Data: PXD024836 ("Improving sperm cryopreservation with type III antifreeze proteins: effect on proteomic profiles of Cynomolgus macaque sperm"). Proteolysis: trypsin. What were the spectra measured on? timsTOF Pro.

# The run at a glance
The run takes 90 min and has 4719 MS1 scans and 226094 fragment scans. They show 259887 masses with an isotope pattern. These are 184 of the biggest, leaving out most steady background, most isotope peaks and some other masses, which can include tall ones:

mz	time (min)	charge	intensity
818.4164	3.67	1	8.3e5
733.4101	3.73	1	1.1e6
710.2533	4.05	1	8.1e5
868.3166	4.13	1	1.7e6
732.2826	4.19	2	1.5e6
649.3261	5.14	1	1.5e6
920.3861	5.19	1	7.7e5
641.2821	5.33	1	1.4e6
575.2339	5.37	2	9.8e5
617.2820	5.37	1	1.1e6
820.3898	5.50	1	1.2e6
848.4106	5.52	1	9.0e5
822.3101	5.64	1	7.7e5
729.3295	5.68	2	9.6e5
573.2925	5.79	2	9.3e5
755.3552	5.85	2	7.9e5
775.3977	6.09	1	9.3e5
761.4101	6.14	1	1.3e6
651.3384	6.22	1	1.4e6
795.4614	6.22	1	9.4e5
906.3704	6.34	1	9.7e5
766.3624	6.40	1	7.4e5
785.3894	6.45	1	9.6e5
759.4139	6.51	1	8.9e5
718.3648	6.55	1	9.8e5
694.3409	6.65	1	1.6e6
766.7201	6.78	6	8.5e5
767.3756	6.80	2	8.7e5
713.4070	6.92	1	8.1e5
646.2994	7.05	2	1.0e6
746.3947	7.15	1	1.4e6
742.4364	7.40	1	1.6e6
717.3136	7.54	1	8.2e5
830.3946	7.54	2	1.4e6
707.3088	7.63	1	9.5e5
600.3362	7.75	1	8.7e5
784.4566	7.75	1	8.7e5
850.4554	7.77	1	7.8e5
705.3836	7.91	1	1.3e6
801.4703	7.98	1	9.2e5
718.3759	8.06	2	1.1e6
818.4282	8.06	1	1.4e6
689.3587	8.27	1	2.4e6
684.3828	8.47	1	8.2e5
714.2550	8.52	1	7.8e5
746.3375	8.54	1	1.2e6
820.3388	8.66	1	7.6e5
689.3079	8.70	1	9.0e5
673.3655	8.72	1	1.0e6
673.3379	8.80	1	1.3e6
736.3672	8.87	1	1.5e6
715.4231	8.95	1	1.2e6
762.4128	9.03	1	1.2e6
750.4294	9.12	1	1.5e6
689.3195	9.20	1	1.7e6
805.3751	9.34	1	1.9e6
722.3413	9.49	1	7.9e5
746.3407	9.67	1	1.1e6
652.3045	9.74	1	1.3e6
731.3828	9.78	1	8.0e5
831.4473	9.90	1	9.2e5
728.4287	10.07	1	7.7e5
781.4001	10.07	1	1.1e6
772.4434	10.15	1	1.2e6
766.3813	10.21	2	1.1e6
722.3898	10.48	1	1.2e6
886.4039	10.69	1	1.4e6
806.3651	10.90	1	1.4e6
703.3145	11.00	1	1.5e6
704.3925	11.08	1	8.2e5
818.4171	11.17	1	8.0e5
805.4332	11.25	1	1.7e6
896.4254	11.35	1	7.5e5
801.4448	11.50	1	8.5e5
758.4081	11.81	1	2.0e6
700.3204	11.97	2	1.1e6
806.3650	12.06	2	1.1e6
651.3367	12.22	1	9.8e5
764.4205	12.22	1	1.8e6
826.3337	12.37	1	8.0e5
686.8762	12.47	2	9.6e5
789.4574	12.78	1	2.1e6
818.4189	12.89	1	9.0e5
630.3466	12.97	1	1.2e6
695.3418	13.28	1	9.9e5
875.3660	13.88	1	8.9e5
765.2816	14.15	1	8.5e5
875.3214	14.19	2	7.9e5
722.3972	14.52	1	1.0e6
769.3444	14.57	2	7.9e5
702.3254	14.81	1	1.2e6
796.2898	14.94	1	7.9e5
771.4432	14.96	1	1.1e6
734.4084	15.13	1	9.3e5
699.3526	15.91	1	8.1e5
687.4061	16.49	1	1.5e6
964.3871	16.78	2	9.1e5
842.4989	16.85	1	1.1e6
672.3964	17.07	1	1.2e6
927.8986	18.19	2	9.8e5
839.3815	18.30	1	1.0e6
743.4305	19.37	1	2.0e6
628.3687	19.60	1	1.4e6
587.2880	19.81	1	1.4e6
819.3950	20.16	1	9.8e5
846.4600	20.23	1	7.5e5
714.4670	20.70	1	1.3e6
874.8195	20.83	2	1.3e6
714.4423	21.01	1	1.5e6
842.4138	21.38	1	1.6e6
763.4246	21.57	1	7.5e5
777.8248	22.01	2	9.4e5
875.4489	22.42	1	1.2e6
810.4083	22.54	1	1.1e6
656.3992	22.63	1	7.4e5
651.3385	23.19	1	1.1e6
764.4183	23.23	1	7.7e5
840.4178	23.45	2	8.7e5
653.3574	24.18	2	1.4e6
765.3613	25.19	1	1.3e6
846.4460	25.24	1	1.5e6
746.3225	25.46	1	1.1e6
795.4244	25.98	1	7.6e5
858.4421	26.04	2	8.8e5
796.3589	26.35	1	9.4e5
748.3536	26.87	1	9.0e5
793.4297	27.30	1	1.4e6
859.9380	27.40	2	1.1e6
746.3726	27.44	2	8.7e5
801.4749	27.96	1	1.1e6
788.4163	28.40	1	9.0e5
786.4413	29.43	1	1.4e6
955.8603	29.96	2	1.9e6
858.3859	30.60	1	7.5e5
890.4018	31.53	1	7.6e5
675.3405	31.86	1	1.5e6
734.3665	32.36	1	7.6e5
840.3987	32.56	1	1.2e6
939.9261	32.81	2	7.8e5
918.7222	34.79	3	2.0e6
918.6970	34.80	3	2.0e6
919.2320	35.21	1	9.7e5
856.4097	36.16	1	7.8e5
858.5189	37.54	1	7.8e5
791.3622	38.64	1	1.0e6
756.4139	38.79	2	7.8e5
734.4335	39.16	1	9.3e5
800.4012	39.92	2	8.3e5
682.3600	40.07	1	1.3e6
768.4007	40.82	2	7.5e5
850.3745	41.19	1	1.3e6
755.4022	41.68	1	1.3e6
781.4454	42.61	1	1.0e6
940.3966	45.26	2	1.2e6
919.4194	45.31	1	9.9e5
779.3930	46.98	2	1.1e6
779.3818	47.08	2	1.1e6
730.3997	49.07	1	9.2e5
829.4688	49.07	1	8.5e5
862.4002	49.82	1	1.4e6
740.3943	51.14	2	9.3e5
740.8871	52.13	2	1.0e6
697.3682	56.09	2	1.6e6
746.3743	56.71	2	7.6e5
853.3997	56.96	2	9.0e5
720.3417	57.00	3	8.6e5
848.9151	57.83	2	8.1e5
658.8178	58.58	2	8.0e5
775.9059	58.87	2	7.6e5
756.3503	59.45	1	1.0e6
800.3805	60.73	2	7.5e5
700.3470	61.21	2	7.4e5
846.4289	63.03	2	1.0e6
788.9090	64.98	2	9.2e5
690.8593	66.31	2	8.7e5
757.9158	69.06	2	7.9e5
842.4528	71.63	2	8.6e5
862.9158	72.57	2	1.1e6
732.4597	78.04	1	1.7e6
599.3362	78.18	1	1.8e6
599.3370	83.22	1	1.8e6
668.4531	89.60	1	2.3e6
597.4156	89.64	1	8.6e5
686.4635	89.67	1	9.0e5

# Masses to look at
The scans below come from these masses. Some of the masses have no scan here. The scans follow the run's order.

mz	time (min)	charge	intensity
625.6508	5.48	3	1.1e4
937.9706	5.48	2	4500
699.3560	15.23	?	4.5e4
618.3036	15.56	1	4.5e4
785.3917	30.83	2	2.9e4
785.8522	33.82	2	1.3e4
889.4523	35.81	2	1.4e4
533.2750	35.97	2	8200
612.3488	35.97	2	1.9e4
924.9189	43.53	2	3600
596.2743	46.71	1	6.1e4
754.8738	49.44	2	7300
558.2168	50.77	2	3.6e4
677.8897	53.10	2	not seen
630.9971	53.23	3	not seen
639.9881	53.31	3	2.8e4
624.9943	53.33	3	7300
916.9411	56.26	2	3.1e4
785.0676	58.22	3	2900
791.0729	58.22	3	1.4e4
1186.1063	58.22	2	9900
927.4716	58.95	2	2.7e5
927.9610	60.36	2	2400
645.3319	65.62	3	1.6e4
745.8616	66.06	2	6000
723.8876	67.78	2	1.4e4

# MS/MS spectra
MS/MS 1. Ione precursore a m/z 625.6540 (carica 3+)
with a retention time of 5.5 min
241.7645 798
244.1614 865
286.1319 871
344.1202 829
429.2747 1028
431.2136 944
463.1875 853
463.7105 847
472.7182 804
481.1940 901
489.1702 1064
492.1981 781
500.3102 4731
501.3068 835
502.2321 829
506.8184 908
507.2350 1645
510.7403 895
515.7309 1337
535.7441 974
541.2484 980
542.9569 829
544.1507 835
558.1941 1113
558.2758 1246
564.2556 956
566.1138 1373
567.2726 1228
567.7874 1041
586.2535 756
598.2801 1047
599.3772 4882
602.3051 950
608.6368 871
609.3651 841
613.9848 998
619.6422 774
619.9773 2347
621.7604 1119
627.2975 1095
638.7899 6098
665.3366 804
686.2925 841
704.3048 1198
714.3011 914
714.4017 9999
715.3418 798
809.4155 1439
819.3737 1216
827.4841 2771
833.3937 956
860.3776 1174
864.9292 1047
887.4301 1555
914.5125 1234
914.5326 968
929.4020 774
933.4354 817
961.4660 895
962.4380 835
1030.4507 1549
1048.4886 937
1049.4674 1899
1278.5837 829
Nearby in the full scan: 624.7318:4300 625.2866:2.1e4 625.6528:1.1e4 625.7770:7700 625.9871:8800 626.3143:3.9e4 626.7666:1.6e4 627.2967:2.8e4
What each peak is: 244.16 y2, 429.27 y4, 500.31 y5, 599.38 y6, 714.40 y7, 827.48 y8, 914.51 y9, 809.42 y15++, 602.31 b5, 860.38 b7, 638.79 b11++, 864.93 b16++, 1030.45 b9-H2O, 515.73 b9-H2O++, 619.64 parent-H2O+++, 619.98 parent-NH3+++
Best candidate: KESKEEETSIDVAGKPK
Confidence in the match: 0.99

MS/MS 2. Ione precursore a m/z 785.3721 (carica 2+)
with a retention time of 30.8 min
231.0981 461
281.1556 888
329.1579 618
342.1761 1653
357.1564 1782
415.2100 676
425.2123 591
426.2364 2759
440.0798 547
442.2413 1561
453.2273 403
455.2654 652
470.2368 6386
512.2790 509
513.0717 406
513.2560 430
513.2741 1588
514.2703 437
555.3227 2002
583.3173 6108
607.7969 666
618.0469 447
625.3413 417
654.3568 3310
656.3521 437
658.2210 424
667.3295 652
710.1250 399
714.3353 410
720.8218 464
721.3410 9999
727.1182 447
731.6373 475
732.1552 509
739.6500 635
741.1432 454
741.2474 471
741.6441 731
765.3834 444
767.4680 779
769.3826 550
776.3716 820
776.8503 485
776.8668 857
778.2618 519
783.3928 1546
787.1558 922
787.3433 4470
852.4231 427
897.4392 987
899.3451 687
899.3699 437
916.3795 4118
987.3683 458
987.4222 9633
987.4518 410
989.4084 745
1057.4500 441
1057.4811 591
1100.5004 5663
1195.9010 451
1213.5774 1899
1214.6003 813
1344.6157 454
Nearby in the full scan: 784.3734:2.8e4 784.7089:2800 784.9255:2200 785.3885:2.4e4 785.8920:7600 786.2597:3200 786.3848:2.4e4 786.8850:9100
What each peak is: 426.24 y4, 513.27 y5, 787.34 y7, 916.38 y8, 987.42 y9, 1100.50 y10, 1213.58 y11, 1344.62 y12, 721.34 y13++, 357.16 b4, 470.24 b5, 583.32 b6, 654.36 b7, 783.39 b8, 897.44 b9, 1057.48 b10, 899.37 y8-NH3, 765.38 b8-H2O, 329.16 a4, 442.24 a5, 555.32 a6, 776.37 parent-H2O++, 776.87 parent-NH3++, 455.27 internal PMLL
Best candidate: GAPMLLAENC(cam)SPGPR
Confidence in the match: 0.99

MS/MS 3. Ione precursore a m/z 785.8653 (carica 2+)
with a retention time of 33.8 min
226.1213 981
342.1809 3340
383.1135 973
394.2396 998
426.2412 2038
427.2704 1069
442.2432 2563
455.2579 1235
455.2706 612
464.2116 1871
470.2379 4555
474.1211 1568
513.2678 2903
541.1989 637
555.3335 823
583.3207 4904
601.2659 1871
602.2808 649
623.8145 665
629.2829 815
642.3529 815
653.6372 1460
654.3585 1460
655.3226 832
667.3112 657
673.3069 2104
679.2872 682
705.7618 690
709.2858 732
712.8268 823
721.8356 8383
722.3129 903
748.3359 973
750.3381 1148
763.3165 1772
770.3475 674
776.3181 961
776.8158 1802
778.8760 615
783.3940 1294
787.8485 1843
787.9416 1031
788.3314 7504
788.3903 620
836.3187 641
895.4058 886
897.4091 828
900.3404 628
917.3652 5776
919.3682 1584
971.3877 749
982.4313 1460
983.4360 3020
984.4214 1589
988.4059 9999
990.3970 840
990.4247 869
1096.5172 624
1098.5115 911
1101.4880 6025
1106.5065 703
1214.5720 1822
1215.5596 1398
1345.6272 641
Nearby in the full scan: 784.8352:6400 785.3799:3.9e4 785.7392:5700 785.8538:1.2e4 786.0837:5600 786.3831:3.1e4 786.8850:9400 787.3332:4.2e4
Compared with scan 2, this peptide measures about 0.99 Da heavier. The peaks in common include scan 2's b5, b6, b7, b8, y4 and y5. Shifted by that mass: that scan's y7 to 788.33, y8 to 917.37, y9 to 988.41, y10 to 1101.49, y11 to 1214.57.
What each peak is: 426.24 y4, 513.27 y5, 673.31 y6, 788.33 y7, 917.37 y8, 988.41 y9, 1101.49 y10, 1214.57 y11, 721.84 y13++, 470.24 b5, 583.32 b6, 654.36 b7, 783.39 b8, 900.34 y8-NH3, 971.39 y9-NH3, 712.83 y13-H2O++, 442.24 a5, 342.18 internal PML
Best candidate: GAPMLLAEN(deam)C(cam)SPGPR
Confidence in the match: 0.99

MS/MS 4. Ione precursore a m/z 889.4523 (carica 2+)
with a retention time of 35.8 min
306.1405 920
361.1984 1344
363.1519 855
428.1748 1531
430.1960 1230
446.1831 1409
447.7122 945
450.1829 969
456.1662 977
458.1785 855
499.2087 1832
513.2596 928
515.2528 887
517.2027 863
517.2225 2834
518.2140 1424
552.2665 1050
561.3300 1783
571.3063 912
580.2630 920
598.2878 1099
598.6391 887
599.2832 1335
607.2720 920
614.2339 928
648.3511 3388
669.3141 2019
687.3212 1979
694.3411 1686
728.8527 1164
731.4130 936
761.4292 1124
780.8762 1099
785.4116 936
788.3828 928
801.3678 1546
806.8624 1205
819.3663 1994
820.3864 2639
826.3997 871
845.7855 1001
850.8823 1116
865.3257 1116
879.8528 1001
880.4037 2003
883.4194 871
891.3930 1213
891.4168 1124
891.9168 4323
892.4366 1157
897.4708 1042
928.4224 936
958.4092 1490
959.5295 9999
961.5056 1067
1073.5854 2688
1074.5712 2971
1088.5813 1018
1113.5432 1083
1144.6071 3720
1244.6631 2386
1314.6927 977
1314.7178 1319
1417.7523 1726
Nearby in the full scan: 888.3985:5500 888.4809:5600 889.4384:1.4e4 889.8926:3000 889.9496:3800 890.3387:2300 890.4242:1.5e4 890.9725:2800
What each peak is: 361.20 y3, 561.33 y5, 648.35 y6, 761.43 y7, 959.53 y9, 1073.59 y10, 1144.61 y11, 1314.72 y13, 363.15 b4, 819.37 b9, 446.18 b5-H2O, 517.22 b6-H2O, 687.32 b8-H2O, 801.37 b9-H2O, 1113.54 b12-NH3
Best candidate: SSSTTAVANPTLSSLDVK
Confidence in the match: 0.90

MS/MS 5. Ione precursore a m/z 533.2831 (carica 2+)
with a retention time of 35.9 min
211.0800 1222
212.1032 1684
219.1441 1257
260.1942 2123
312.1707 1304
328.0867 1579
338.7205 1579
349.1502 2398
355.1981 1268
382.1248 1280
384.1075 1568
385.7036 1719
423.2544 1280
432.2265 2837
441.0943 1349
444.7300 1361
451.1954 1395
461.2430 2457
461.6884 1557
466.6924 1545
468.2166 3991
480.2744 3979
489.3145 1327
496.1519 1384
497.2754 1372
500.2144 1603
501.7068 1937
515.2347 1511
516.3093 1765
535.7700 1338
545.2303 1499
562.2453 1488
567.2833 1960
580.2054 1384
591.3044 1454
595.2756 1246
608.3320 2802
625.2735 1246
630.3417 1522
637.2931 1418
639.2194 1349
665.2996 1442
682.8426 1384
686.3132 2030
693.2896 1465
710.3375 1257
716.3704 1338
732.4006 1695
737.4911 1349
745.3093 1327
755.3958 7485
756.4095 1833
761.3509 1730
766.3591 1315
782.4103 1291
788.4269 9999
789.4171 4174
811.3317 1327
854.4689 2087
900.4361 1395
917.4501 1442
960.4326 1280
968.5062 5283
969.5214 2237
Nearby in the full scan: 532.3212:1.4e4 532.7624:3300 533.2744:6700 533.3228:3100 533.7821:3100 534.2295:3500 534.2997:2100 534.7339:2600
What each peak is: 260.19 y2, 423.25 y3, 480.27 y4, 608.33 y5, 755.40 y6, 854.47 y7, 968.51 y8, 212.10 b2, 591.30 y5-NH3
Best candidate: PNVFQGYLK
Confidence in the match: 0.99

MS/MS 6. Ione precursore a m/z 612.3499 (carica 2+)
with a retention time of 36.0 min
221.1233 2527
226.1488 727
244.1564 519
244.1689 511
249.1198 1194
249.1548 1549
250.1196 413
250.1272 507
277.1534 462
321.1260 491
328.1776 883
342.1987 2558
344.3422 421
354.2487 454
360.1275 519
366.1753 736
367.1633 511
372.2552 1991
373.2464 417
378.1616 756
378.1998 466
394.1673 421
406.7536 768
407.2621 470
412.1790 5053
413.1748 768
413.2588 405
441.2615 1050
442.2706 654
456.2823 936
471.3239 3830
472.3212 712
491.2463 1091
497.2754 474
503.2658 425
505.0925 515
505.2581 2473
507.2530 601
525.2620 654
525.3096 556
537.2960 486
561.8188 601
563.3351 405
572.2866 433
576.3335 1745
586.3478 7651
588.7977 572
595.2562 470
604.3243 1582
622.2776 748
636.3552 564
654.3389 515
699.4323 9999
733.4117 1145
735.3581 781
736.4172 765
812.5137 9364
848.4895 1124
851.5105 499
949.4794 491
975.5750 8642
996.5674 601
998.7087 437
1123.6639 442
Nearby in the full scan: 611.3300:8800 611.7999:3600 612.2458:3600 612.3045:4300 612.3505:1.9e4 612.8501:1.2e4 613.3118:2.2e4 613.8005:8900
What each peak is: 372.26 y3, 471.32 y4, 586.35 y5, 699.43 y6, 812.51 y7, 975.58 y8, 561.82 y9++, 249.12 b2, 412.18 b3, 525.26 b4, 394.17 b3-H2O, 507.25 b4-H2O, 735.36 b6-H2O, 221.12 a2, 249.15 internal YL-CO, 277.15 internal YL, 342.20 internal LID, 441.26 internal LIDV, 505.26 internal YLID, 537.30 internal FYLI
Best candidate: TFYLIDVKPK
Confidence in the match: 0.99

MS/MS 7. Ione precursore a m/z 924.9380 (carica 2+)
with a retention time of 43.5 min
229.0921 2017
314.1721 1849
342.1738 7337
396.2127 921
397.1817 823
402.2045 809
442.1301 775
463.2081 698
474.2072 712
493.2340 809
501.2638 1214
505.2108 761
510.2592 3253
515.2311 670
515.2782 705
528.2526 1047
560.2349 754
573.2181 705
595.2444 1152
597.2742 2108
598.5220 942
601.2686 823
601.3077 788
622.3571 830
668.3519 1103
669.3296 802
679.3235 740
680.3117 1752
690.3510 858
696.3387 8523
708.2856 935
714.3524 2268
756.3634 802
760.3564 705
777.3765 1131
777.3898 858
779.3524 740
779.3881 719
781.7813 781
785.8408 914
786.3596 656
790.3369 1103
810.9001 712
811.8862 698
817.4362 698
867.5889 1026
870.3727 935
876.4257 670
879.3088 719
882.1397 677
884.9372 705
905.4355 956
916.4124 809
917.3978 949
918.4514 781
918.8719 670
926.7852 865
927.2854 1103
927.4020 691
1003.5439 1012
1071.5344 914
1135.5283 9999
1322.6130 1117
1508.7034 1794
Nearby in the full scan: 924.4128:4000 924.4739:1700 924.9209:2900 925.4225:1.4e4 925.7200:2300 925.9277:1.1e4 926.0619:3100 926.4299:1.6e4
What each peak is: 1135.53 y10, 810.90 y14++, 229.09 b2, 342.17 b3, 528.25 b4, 714.35 b6, 1071.53 y10-CH4SO, 597.27 b5-H2O, 696.34 b6-H2O, 560.23 internal PM(ox)SEV
Best candidate: NNIWSVPM(ox)SEVSQVSR
Confidence in the match: 0.90

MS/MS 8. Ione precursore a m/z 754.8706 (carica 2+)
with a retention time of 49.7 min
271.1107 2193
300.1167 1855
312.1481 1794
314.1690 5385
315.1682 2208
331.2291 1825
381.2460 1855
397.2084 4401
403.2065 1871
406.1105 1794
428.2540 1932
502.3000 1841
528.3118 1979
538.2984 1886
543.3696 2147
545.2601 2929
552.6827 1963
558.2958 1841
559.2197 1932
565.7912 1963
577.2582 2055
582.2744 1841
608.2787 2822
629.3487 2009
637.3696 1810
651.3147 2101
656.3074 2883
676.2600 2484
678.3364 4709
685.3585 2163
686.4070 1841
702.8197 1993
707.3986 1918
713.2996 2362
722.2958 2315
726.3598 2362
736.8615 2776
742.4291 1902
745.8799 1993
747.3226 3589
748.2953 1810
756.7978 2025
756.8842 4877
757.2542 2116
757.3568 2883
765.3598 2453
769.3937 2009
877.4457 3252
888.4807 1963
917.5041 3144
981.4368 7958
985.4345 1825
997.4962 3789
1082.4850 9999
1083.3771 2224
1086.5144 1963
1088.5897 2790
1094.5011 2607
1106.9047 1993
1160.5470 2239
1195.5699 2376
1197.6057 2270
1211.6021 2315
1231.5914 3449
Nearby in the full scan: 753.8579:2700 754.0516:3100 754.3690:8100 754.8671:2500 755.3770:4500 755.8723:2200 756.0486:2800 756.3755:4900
What each peak is: 403.21 y3, 678.34 y5, 765.36 y6, 981.44 y8, 1082.49 y9, 1195.57 y10, 314.17 b3, 726.36 b7-H2O
Best candidate: Q(deam)LAITDTSFQMPR
Confidence in the match: 0.85
Also possible: QLAITDTSFQMPR at M+1, 0.05

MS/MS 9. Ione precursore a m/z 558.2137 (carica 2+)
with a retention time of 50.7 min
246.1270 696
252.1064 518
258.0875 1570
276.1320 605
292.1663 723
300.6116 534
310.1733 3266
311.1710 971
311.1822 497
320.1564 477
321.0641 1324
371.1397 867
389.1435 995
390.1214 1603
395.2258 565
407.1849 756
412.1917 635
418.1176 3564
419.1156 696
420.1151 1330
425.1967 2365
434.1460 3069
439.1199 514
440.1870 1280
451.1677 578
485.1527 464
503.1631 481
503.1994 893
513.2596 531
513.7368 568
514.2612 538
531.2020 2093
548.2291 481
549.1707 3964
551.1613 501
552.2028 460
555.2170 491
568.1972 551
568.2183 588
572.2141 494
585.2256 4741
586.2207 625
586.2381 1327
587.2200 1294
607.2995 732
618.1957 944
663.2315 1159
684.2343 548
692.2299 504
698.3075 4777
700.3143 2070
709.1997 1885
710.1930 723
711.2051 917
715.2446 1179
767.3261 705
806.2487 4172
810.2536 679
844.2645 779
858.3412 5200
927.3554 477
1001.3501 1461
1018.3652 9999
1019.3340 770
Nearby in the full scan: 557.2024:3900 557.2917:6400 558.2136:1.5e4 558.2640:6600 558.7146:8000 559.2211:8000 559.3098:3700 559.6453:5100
What each peak is: 310.17 y2, 425.20 y3, 585.23 y4, 698.31 y5, 858.34 y6, 1018.37 y7, 258.09 b2, 418.12 b3, 531.20 b4, 806.25 b6, 407.18 y3-H2O, 568.20 y4-NH3, 1001.35 y7-NH3, 390.12 a3, 321.06 internal C(cam)C(cam), 389.14 internal LC(cam)D, 434.15 internal C(cam)C(cam)L, 439.12 internal C(cam)DY, 549.17 internal C(cam)LC(cam)D, 552.20 internal LC(cam)DY
Best candidate: PC(cam)C(cam)LC(cam)DYK
Confidence in the match: 0.99

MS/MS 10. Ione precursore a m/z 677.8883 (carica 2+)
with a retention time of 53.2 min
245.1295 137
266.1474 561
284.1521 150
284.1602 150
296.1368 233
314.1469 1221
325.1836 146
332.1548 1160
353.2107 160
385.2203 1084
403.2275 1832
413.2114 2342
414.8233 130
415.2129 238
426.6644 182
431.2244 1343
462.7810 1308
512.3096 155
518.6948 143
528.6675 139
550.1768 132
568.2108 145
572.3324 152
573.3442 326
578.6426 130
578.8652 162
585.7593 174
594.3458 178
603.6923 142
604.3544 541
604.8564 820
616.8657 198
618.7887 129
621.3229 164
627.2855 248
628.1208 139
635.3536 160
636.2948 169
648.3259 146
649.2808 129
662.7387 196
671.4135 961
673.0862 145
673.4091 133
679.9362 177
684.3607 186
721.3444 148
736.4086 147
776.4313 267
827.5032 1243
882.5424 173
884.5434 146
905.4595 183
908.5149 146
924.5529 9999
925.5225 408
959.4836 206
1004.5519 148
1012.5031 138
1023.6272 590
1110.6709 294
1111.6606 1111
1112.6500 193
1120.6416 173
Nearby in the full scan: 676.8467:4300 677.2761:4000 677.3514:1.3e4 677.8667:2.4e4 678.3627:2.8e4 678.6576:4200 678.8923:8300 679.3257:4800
What each peak is: 671.41 y6, 827.50 y8, 924.55 y9, 462.78 y9++, 1023.63 y10, 512.31 y10++, 1110.67 y11, 604.35 y12++, 245.13 b2, 332.15 b3, 431.22 b4, 684.36 b7, 314.15 b3-H2O, 413.21 b4-H2O, 403.23 a4, 266.15 internal PSV-H2O, 284.16 internal PSV
Best candidate: FPSVPGVVIQGVR
Confidence in the match: 0.99

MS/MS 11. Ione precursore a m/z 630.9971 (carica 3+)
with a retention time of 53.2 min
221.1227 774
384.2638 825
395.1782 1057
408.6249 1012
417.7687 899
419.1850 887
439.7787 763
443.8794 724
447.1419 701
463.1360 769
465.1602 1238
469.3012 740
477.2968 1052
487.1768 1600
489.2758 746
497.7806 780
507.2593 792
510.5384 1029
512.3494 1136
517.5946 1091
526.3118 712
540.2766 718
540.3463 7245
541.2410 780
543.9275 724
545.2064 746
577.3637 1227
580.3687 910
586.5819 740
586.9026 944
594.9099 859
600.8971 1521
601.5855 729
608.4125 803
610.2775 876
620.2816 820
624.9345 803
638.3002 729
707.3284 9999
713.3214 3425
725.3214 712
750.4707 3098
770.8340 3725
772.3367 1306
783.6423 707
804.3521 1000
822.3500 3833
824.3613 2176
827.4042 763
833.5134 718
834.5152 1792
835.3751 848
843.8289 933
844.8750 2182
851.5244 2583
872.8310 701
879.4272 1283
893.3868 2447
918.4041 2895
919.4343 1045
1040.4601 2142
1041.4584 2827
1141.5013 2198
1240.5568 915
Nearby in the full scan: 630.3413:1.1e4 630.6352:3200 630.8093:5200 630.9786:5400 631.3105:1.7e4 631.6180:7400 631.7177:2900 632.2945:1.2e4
What each peak is: 610.28 y5, 707.33 y6, 822.35 y7, 893.39 y8, 1040.46 y9, 1141.50 y10, 540.35 b5, 750.47 b7, 851.52 b8, 804.35 y7-H2O, 833.51 b8-H2O, 526.31 b10-H2O++, 512.35 a5
Best candidate: KQGLLPLTFADPADYNK
Confidence in the match: 0.90

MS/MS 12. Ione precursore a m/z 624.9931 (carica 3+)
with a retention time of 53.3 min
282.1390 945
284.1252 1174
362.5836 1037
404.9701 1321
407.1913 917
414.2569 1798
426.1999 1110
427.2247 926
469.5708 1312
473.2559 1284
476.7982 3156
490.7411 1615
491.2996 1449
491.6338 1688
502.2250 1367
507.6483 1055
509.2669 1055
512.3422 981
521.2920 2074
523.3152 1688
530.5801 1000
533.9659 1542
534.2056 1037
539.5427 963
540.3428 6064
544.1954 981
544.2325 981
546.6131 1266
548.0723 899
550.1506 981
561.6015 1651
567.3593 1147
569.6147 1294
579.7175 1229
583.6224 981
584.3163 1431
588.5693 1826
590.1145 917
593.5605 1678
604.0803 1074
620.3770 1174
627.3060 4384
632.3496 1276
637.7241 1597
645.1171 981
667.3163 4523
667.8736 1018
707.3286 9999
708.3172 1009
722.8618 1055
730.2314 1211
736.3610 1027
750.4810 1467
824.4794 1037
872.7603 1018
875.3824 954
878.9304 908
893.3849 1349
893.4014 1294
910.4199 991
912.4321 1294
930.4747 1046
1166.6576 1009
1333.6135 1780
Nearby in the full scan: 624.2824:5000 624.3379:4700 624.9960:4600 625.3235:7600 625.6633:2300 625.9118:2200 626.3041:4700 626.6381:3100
What each peak is: 707.33 y6, 893.40 y8, 1333.61 y12, 667.32 y12++, 540.34 b5, 750.48 b7, 1166.66 b11, 632.35 b12++, 667.87 b13++, 407.19 y3-NH3, 875.38 y8-H2O, 523.32 b5-NH3, 620.38 b6-NH3, 627.31 internal PLT(-h2o)FAD
Best candidate: KQGLLPLT(-h2o)FADPADYNK
Confidence in the match: 0.35

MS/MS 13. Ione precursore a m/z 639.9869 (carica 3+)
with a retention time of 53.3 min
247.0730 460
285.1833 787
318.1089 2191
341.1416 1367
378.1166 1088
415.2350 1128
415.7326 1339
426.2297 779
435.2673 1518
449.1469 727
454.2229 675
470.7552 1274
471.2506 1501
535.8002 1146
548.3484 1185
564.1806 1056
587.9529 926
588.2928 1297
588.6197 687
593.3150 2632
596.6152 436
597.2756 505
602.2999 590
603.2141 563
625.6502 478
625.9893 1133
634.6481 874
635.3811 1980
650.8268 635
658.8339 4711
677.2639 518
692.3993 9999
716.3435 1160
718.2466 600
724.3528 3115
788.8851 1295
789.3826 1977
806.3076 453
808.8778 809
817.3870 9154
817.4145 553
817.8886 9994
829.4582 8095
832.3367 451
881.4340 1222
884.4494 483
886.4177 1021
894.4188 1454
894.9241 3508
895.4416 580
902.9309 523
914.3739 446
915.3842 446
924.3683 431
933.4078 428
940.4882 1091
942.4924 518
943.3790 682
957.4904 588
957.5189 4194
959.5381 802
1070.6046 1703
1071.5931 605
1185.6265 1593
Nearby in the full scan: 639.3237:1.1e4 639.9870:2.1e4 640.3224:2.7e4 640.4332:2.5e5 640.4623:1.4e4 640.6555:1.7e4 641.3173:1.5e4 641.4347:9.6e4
What each peak is: 435.27 y3, 548.35 y4, 635.38 y5, 692.40 y6, 829.46 y7, 415.24 y7++, 957.52 y8, 1070.60 y9, 535.80 y9++, 1185.63 y10, 593.32 y10++, 658.83 y11++, 724.35 y12++, 788.89 y13++, 817.39 y14++, 902.93 y15++, 285.18 b2, 471.25 b4, 602.30 b5, 940.49 y8-NH3, 470.76 y8-NH3++, 808.88 y14-NH3++, 894.42 y15-NH3++, 454.22 b4-NH3, 247.07 internal MD, 318.11 internal GEM, 449.15 internal GEMM, 789.38 y13++ isotope, 817.89 y14++ isotope
Best candidate: LK(carb)GEMMDLQHGSLFLR
Confidence in the match: 0.85
Also possible: (carb)-LKGEMMDLQHGSLFLR, 0.05

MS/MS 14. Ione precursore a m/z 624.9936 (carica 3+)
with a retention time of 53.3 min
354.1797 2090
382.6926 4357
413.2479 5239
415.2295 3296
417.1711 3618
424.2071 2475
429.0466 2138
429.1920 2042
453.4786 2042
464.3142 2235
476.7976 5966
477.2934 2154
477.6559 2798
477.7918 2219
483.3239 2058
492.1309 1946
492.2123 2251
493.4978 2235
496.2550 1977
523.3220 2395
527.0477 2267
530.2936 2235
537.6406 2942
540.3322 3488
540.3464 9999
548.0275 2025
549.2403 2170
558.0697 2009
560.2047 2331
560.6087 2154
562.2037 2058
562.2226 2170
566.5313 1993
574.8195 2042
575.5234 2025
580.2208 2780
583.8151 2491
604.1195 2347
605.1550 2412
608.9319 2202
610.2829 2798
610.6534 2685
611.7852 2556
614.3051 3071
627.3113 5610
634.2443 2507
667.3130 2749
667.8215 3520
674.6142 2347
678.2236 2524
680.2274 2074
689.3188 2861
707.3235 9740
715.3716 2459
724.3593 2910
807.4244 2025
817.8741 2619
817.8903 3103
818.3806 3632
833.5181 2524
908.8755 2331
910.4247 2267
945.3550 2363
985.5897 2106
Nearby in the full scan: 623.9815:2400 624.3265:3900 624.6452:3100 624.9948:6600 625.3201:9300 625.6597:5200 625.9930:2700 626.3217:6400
What each peak is: no assignments
Best candidate: none found

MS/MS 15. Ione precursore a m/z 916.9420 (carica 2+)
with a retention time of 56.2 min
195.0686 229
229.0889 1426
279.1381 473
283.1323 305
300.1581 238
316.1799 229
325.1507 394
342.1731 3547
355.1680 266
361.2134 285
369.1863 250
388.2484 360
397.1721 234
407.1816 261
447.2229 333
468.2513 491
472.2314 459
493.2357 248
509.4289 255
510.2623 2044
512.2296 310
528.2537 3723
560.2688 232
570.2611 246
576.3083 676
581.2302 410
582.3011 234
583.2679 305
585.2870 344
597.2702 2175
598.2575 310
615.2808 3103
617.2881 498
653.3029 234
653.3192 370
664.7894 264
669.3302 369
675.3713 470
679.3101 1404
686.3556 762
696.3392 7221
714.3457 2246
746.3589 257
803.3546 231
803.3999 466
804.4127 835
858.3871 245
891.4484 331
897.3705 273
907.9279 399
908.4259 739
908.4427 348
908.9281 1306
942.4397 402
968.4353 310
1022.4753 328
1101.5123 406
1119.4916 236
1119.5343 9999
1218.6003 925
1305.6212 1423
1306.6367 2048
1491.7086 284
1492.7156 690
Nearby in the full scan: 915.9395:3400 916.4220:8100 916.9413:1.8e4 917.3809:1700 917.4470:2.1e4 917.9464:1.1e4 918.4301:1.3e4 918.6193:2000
Relative to scan 7, this peptide measures about 15.99 Da lighter. Shared peaks include that scan's b2, b3, b4 and b6. Shifted by that mass: that scan's y10 to 1119.53.
What each peak is: 361.21 y3, 576.31 y5, 675.37 y6, 804.41 y7, 891.45 y8, 1022.48 y9, 1119.53 y10, 560.27 y10++, 1218.60 y11, 1305.62 y12, 653.32 y12++, 1491.71 y13, 746.36 y13++, 229.09 b2, 342.17 b3, 528.25 b4, 615.28 b5, 714.35 b6, 942.44 b8, 1101.51 y10-H2O, 325.15 b3-NH3, 597.27 b5-H2O, 598.26 b5-NH3, 696.34 b6-H2O, 686.36 a6, 907.93 parent-H2O++, 908.43 parent-NH3++, 908.93 parent-NH3++ isotope
Best candidate: NNIWSVPMSEVSQVSR
Confidence in the match: 0.99

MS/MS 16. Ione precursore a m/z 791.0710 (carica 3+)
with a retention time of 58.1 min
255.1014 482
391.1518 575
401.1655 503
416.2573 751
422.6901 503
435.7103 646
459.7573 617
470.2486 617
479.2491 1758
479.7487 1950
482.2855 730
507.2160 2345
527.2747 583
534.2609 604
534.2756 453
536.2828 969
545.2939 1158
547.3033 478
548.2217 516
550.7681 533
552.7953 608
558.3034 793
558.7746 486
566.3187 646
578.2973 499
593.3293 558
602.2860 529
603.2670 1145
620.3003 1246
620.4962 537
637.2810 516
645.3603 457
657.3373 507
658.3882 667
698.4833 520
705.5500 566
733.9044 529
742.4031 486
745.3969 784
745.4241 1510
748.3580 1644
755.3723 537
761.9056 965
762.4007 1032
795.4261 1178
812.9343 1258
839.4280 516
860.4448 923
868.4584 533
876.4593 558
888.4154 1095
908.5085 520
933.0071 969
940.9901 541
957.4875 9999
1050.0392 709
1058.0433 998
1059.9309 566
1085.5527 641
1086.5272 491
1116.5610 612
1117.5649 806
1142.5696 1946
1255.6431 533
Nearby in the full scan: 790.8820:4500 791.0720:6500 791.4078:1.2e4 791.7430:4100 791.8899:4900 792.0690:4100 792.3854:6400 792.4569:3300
What each peak is: 416.26 y3, 545.29 y4, 658.39 y5, 745.42 y6, 860.44 y7, 957.49 y8, 479.25 y8++, 1085.55 y9, 1142.57 y10, 1255.64 y11, 761.91 y14++, 876.46 y16++, 933.01 y17++, 1050.04 y19++, 507.22 b5, 620.30 b6, 748.36 b7, 1116.56 b11, 470.25 y8-H2O++, 534.28 y9-H2O++, 602.29 b6-H2O, 603.27 b6-NH3, 888.42 b9-H2O, 479.75 y8++ isotope, 762.40 y14++ isotope, 1117.56 b11 isotope
Best candidate: GNTYALQTGPLLGQPDSLELQR
Confidence in the match: 0.99

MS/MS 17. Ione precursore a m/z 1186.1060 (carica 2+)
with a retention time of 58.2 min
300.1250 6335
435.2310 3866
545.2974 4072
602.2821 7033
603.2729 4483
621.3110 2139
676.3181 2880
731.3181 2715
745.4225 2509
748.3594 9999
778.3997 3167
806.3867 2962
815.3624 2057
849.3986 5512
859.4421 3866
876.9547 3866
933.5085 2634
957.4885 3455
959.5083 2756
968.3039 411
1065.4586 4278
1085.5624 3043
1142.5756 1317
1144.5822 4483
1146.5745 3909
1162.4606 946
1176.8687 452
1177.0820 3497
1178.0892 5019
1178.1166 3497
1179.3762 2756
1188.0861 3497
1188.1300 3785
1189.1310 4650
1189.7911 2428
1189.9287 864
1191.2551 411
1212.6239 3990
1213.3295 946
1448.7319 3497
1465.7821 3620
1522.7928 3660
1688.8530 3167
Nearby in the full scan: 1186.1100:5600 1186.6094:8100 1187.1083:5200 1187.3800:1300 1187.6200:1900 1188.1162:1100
Same neutral mass as scan 16, in a different charge state and at about the same time. Shared peaks include scan 16's b7, y4, y6, y8, y9 and y10.
What each peak is: 545.30 y4, 745.42 y6, 957.49 y8, 1085.56 y9, 1142.58 y10, 1465.78 y13, 1522.79 y14, 748.36 b7, 849.40 b8, 1448.73 y13-NH3, 959.51 y18-H2O++, 602.28 b6-H2O, 603.27 b6-NH3, 731.32 b7-NH3, 1212.62 b12-NH3, 1177.08 parent-H2O++
Best candidate: GNTYALQTGPLLGQPDSLELQR
Confidence in the match: 0.90

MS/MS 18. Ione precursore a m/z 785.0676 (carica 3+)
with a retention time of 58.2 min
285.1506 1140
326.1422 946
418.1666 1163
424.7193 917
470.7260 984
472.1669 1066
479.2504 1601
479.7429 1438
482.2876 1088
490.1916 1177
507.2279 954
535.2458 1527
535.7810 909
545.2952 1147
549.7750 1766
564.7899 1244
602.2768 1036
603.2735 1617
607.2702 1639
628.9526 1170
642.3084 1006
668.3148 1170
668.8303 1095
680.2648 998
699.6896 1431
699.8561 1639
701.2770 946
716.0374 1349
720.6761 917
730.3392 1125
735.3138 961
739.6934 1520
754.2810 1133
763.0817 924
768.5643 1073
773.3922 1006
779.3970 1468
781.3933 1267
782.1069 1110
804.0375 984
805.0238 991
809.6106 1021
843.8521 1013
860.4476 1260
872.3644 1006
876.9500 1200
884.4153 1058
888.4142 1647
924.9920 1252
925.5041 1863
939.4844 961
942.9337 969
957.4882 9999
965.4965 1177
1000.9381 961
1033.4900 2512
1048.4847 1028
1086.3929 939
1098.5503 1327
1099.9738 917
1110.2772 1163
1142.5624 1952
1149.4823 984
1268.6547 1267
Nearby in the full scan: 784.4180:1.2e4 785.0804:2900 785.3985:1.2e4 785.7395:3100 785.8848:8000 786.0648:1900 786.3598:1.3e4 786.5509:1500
What each peak is: 545.30 y4, 860.45 y7, 957.49 y8, 479.25 y8++, 1142.56 y10, 507.23 b5, 888.41 b9, 1098.55 b11, 1268.65 b13, 939.48 y8-H2O, 418.17 b4-H2O, 490.19 b5-NH3, 603.27 b6-NH3, 730.34 b7-H2O, 779.40 parent-NH3+++
Best candidate: GNTYALQT(-h2o)GPLLGQPDSLELQR
Confidence in the match: 0.25
Also possible: GNT(-h2o)YALQTGPLLGQPDSLELQR, 0.10

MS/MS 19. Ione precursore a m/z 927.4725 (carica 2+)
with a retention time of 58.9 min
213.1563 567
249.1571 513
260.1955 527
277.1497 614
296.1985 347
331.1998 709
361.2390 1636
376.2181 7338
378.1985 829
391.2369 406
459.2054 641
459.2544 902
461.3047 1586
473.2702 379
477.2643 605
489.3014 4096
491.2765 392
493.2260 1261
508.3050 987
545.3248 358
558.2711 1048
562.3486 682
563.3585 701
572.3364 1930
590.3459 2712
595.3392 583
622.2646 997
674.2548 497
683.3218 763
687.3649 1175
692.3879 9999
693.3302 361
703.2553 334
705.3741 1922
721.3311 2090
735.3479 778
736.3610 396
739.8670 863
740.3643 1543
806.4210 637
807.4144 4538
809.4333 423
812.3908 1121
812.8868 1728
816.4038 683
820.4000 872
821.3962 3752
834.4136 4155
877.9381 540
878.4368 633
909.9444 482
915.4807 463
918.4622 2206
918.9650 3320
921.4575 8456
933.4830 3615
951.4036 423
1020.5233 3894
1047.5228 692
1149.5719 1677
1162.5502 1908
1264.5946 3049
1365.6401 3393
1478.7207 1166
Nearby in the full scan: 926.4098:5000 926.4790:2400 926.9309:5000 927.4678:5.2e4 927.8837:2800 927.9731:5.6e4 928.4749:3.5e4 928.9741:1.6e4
What each peak is: 260.20 y2, 361.24 y3, 508.31 y4, 595.34 y5, 692.39 y6, 807.41 y7, 921.46 y8, 1020.52 y9, 1149.57 y10, 1264.59 y11, 1365.64 y12, 683.32 y12++, 1478.72 y13, 739.87 y13++, 821.40 y14++, 877.94 y15++, 213.16 b2, 376.22 b3, 489.30 b4, 590.35 b5, 705.37 b6, 834.41 b7, 933.48 b8, 1047.52 b9, 1162.55 b10, 491.28 y4-NH3, 812.39 y14-H2O++, 812.89 y14-NH3++, 572.34 b5-H2O, 687.36 b6-H2O, 816.40 b7-H2O, 915.48 b8-H2O, 461.30 a4, 806.42 a7, 918.46 parent-H2O++, 918.97 parent-NH3++, 249.16 internal LY-CO, 277.15 internal LY, 378.20 internal YLT, 459.21 internal LTDE, 493.23 internal YLTD, 740.36 y13++ isotope, 878.44 y15++ isotope
Best candidate: VLYLTDEVNDPSFTIK
Confidence in the match: 0.99

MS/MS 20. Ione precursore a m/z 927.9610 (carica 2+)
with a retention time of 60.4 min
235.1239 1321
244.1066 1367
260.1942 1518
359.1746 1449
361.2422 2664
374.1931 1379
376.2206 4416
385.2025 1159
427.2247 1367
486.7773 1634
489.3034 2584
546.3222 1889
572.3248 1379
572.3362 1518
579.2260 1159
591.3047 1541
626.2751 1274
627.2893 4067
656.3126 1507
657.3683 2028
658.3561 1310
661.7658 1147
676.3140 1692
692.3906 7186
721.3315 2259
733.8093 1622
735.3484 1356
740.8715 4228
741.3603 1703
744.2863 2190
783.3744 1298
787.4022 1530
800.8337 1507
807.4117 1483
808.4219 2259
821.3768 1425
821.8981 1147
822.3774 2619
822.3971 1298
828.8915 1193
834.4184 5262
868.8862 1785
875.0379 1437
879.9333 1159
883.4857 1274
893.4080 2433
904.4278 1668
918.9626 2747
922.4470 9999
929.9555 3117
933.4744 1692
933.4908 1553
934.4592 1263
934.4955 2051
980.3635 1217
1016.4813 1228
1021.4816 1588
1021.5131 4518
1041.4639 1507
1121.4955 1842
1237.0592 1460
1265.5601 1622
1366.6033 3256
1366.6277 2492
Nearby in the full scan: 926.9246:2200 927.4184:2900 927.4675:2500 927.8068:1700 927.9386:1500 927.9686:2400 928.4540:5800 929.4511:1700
Compared with scan 19, this peptide measures about 0.98 Da heavier. Shared peaks include scan 19's b3, b4, b7, b8, y2, y3, y6 and y7. Moved by the same mass, divided by the ion's charge: that scan's y8 to 922.45, y9 to 1021.51, y12 to 1366.63, y14++ to 821.90.
What each peak is: 260.19 y2, 361.24 y3, 692.39 y6, 807.41 y7, 922.45 y8, 1021.51 y9, 1366.63 y12, 821.90 y14++, 376.22 b3, 489.30 b4, 834.42 b7, 933.49 b8, 904.43 y8-H2O, 572.34 b5-H2O, 918.96 parent-H2O++, 822.40 y14++ isotope
Best candidate: VLYLTDEVN(deam)DPSFTIK
Confidence in the match: 0.99

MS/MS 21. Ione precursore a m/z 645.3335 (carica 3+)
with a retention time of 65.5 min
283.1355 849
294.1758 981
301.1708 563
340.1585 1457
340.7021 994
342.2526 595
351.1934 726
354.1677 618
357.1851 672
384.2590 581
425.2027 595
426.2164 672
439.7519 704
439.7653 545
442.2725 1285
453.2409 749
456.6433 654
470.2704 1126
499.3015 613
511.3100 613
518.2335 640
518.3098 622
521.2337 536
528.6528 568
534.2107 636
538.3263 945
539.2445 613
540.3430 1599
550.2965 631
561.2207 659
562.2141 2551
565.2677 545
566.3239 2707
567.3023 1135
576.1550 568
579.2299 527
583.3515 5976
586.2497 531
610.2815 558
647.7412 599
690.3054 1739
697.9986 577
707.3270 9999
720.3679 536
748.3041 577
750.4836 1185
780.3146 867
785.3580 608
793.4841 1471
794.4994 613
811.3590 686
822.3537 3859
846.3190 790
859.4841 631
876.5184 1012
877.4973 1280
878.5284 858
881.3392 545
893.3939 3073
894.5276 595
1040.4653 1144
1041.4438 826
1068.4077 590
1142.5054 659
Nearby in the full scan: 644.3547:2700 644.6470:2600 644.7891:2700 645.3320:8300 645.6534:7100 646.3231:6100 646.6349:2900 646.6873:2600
Compared with scan 11, this peptide measures about 43.01 Da heavier. Recurring here: scan 11's y5, y6, y7, y8 and y9. Moved by the same mass: that scan's b5 to 583.35, b7 to 793.48, b8 to 894.53.
What each peak is: 539.24 y4, 610.28 y5, 707.33 y6, 354.17 y6++, 822.35 y7, 893.39 y8, 1040.47 y9, 357.19 b3, 470.27 b4, 583.35 b5, 340.70 b6++, 793.48 b7, 894.53 b8, 521.23 y4-H2O, 690.31 y6-NH3, 283.14 b2-NH3, 340.16 b3-NH3, 453.24 b4-NH3, 566.32 b5-NH3, 876.52 b8-H2O, 877.50 b8-NH3, 442.27 a4
Best candidate: (carb)-KQGLLPLTFADPADYNK
Confidence in the match: 0.80
Also possible: K(carb)QGLLPLTFADPADYNK, 0.10

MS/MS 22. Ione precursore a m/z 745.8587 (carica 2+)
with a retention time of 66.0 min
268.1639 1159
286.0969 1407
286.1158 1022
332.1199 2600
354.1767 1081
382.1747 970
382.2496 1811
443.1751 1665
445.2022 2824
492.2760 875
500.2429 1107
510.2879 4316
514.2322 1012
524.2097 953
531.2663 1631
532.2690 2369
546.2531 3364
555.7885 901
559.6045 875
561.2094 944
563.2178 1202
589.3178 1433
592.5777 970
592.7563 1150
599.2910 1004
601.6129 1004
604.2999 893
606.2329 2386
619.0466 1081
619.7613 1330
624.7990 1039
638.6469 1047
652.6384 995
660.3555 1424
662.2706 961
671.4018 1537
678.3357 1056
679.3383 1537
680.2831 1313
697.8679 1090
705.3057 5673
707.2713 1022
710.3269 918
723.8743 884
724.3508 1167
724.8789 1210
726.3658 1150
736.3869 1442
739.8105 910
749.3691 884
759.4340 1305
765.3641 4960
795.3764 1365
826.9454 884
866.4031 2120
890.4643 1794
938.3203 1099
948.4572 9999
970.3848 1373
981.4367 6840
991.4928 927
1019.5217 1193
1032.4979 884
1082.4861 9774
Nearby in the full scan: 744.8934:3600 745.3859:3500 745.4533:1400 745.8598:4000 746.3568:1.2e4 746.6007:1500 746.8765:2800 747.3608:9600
Relative to scan 8, the neutral mass is about 18.02 Da lighter. The peaks in common include scan 8's y5, y6, y8 and y9.
What each peak is: 531.27 y4, 678.34 y5, 765.36 y6, 981.44 y8, 1082.49 y9, 510.29 b5, 726.37 b7, 624.80 y11-H2O++, 492.28 b5-H2O, 795.38 b8-H2O, 268.16 a3
Best candidate: (pyro)-QLAITDTSFQMPR
Confidence in the match: 0.99

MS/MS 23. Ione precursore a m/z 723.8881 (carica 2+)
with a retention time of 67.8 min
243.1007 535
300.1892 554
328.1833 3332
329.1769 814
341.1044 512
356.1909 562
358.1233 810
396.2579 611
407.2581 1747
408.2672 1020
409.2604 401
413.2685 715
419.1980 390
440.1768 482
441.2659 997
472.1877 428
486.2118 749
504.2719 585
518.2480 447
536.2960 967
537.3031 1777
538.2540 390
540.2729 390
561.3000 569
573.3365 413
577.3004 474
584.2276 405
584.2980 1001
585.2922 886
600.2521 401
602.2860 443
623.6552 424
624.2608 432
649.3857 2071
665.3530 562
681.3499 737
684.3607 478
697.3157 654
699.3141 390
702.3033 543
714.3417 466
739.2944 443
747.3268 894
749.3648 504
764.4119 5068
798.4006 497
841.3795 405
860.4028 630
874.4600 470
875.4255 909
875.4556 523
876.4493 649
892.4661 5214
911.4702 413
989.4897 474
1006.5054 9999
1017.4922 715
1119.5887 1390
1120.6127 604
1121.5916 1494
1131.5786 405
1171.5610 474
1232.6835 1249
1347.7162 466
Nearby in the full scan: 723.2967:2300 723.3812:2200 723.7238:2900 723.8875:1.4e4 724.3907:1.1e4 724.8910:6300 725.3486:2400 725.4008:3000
What each peak is: 407.26 y3, 536.30 y4, 649.39 y5, 764.41 y6, 892.47 y7, 1006.51 y8, 1119.59 y9, 1232.68 y10, 1347.72 y11, 328.18 b3, 441.27 b4, 798.40 b7, 911.47 b8, 874.46 y7-H2O, 875.46 y7-NH3, 989.49 y8-NH3, 537.30 b5-H2O, 665.35 b6-H2O, 300.19 a3, 413.27 a4, 356.19 internal LNQ, 486.21 internal QDLE
Best candidate: VDLLNQDLEFLK
Confidence in the match: 0.99

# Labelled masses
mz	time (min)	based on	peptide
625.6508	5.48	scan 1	KESKEEETSIDVAGKPK
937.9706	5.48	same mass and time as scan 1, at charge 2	KESKEEETSIDVAGKPK
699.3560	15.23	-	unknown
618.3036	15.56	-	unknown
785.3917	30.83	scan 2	GAPMLLAENC(cam)SPGPR
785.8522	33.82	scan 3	GAPMLLAEN(deam)C(cam)SPGPR
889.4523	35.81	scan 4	SSSTTAVANPTLSSLDVK
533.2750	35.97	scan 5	PNVFQGYLK
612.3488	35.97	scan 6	TFYLIDVKPK
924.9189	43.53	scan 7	NNIWSVPM(ox)SEVSQVSR
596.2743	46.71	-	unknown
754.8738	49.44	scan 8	Q(deam)LAITDTSFQMPR
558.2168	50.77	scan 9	PC(cam)C(cam)LC(cam)DYK
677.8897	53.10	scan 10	FPSVPGVVIQGVR
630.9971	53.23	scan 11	KQGLLPLTFADPADYNK
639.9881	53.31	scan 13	LK(carb)GEMMDLQHGSLFLR (site uncertain)
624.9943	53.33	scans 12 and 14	KQGLLPLT(-h2o)FADPADYNK (only a guess)
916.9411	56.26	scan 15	NNIWSVPMSEVSQVSR
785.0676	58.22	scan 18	GNTYALQT(-h2o)GPLLGQPDSLELQR (only a guess)
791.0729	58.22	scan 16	GNTYALQTGPLLGQPDSLELQR
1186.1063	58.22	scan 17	GNTYALQTGPLLGQPDSLELQR
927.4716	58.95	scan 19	VLYLTDEVNDPSFTIK
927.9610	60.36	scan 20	VLYLTDEVN(deam)DPSFTIK
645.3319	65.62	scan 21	(carb)-KQGLLPLTFADPADYNK (site uncertain)
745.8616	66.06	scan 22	(pyro)-QLAITDTSFQMPR
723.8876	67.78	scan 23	VDLLNQDLEFLK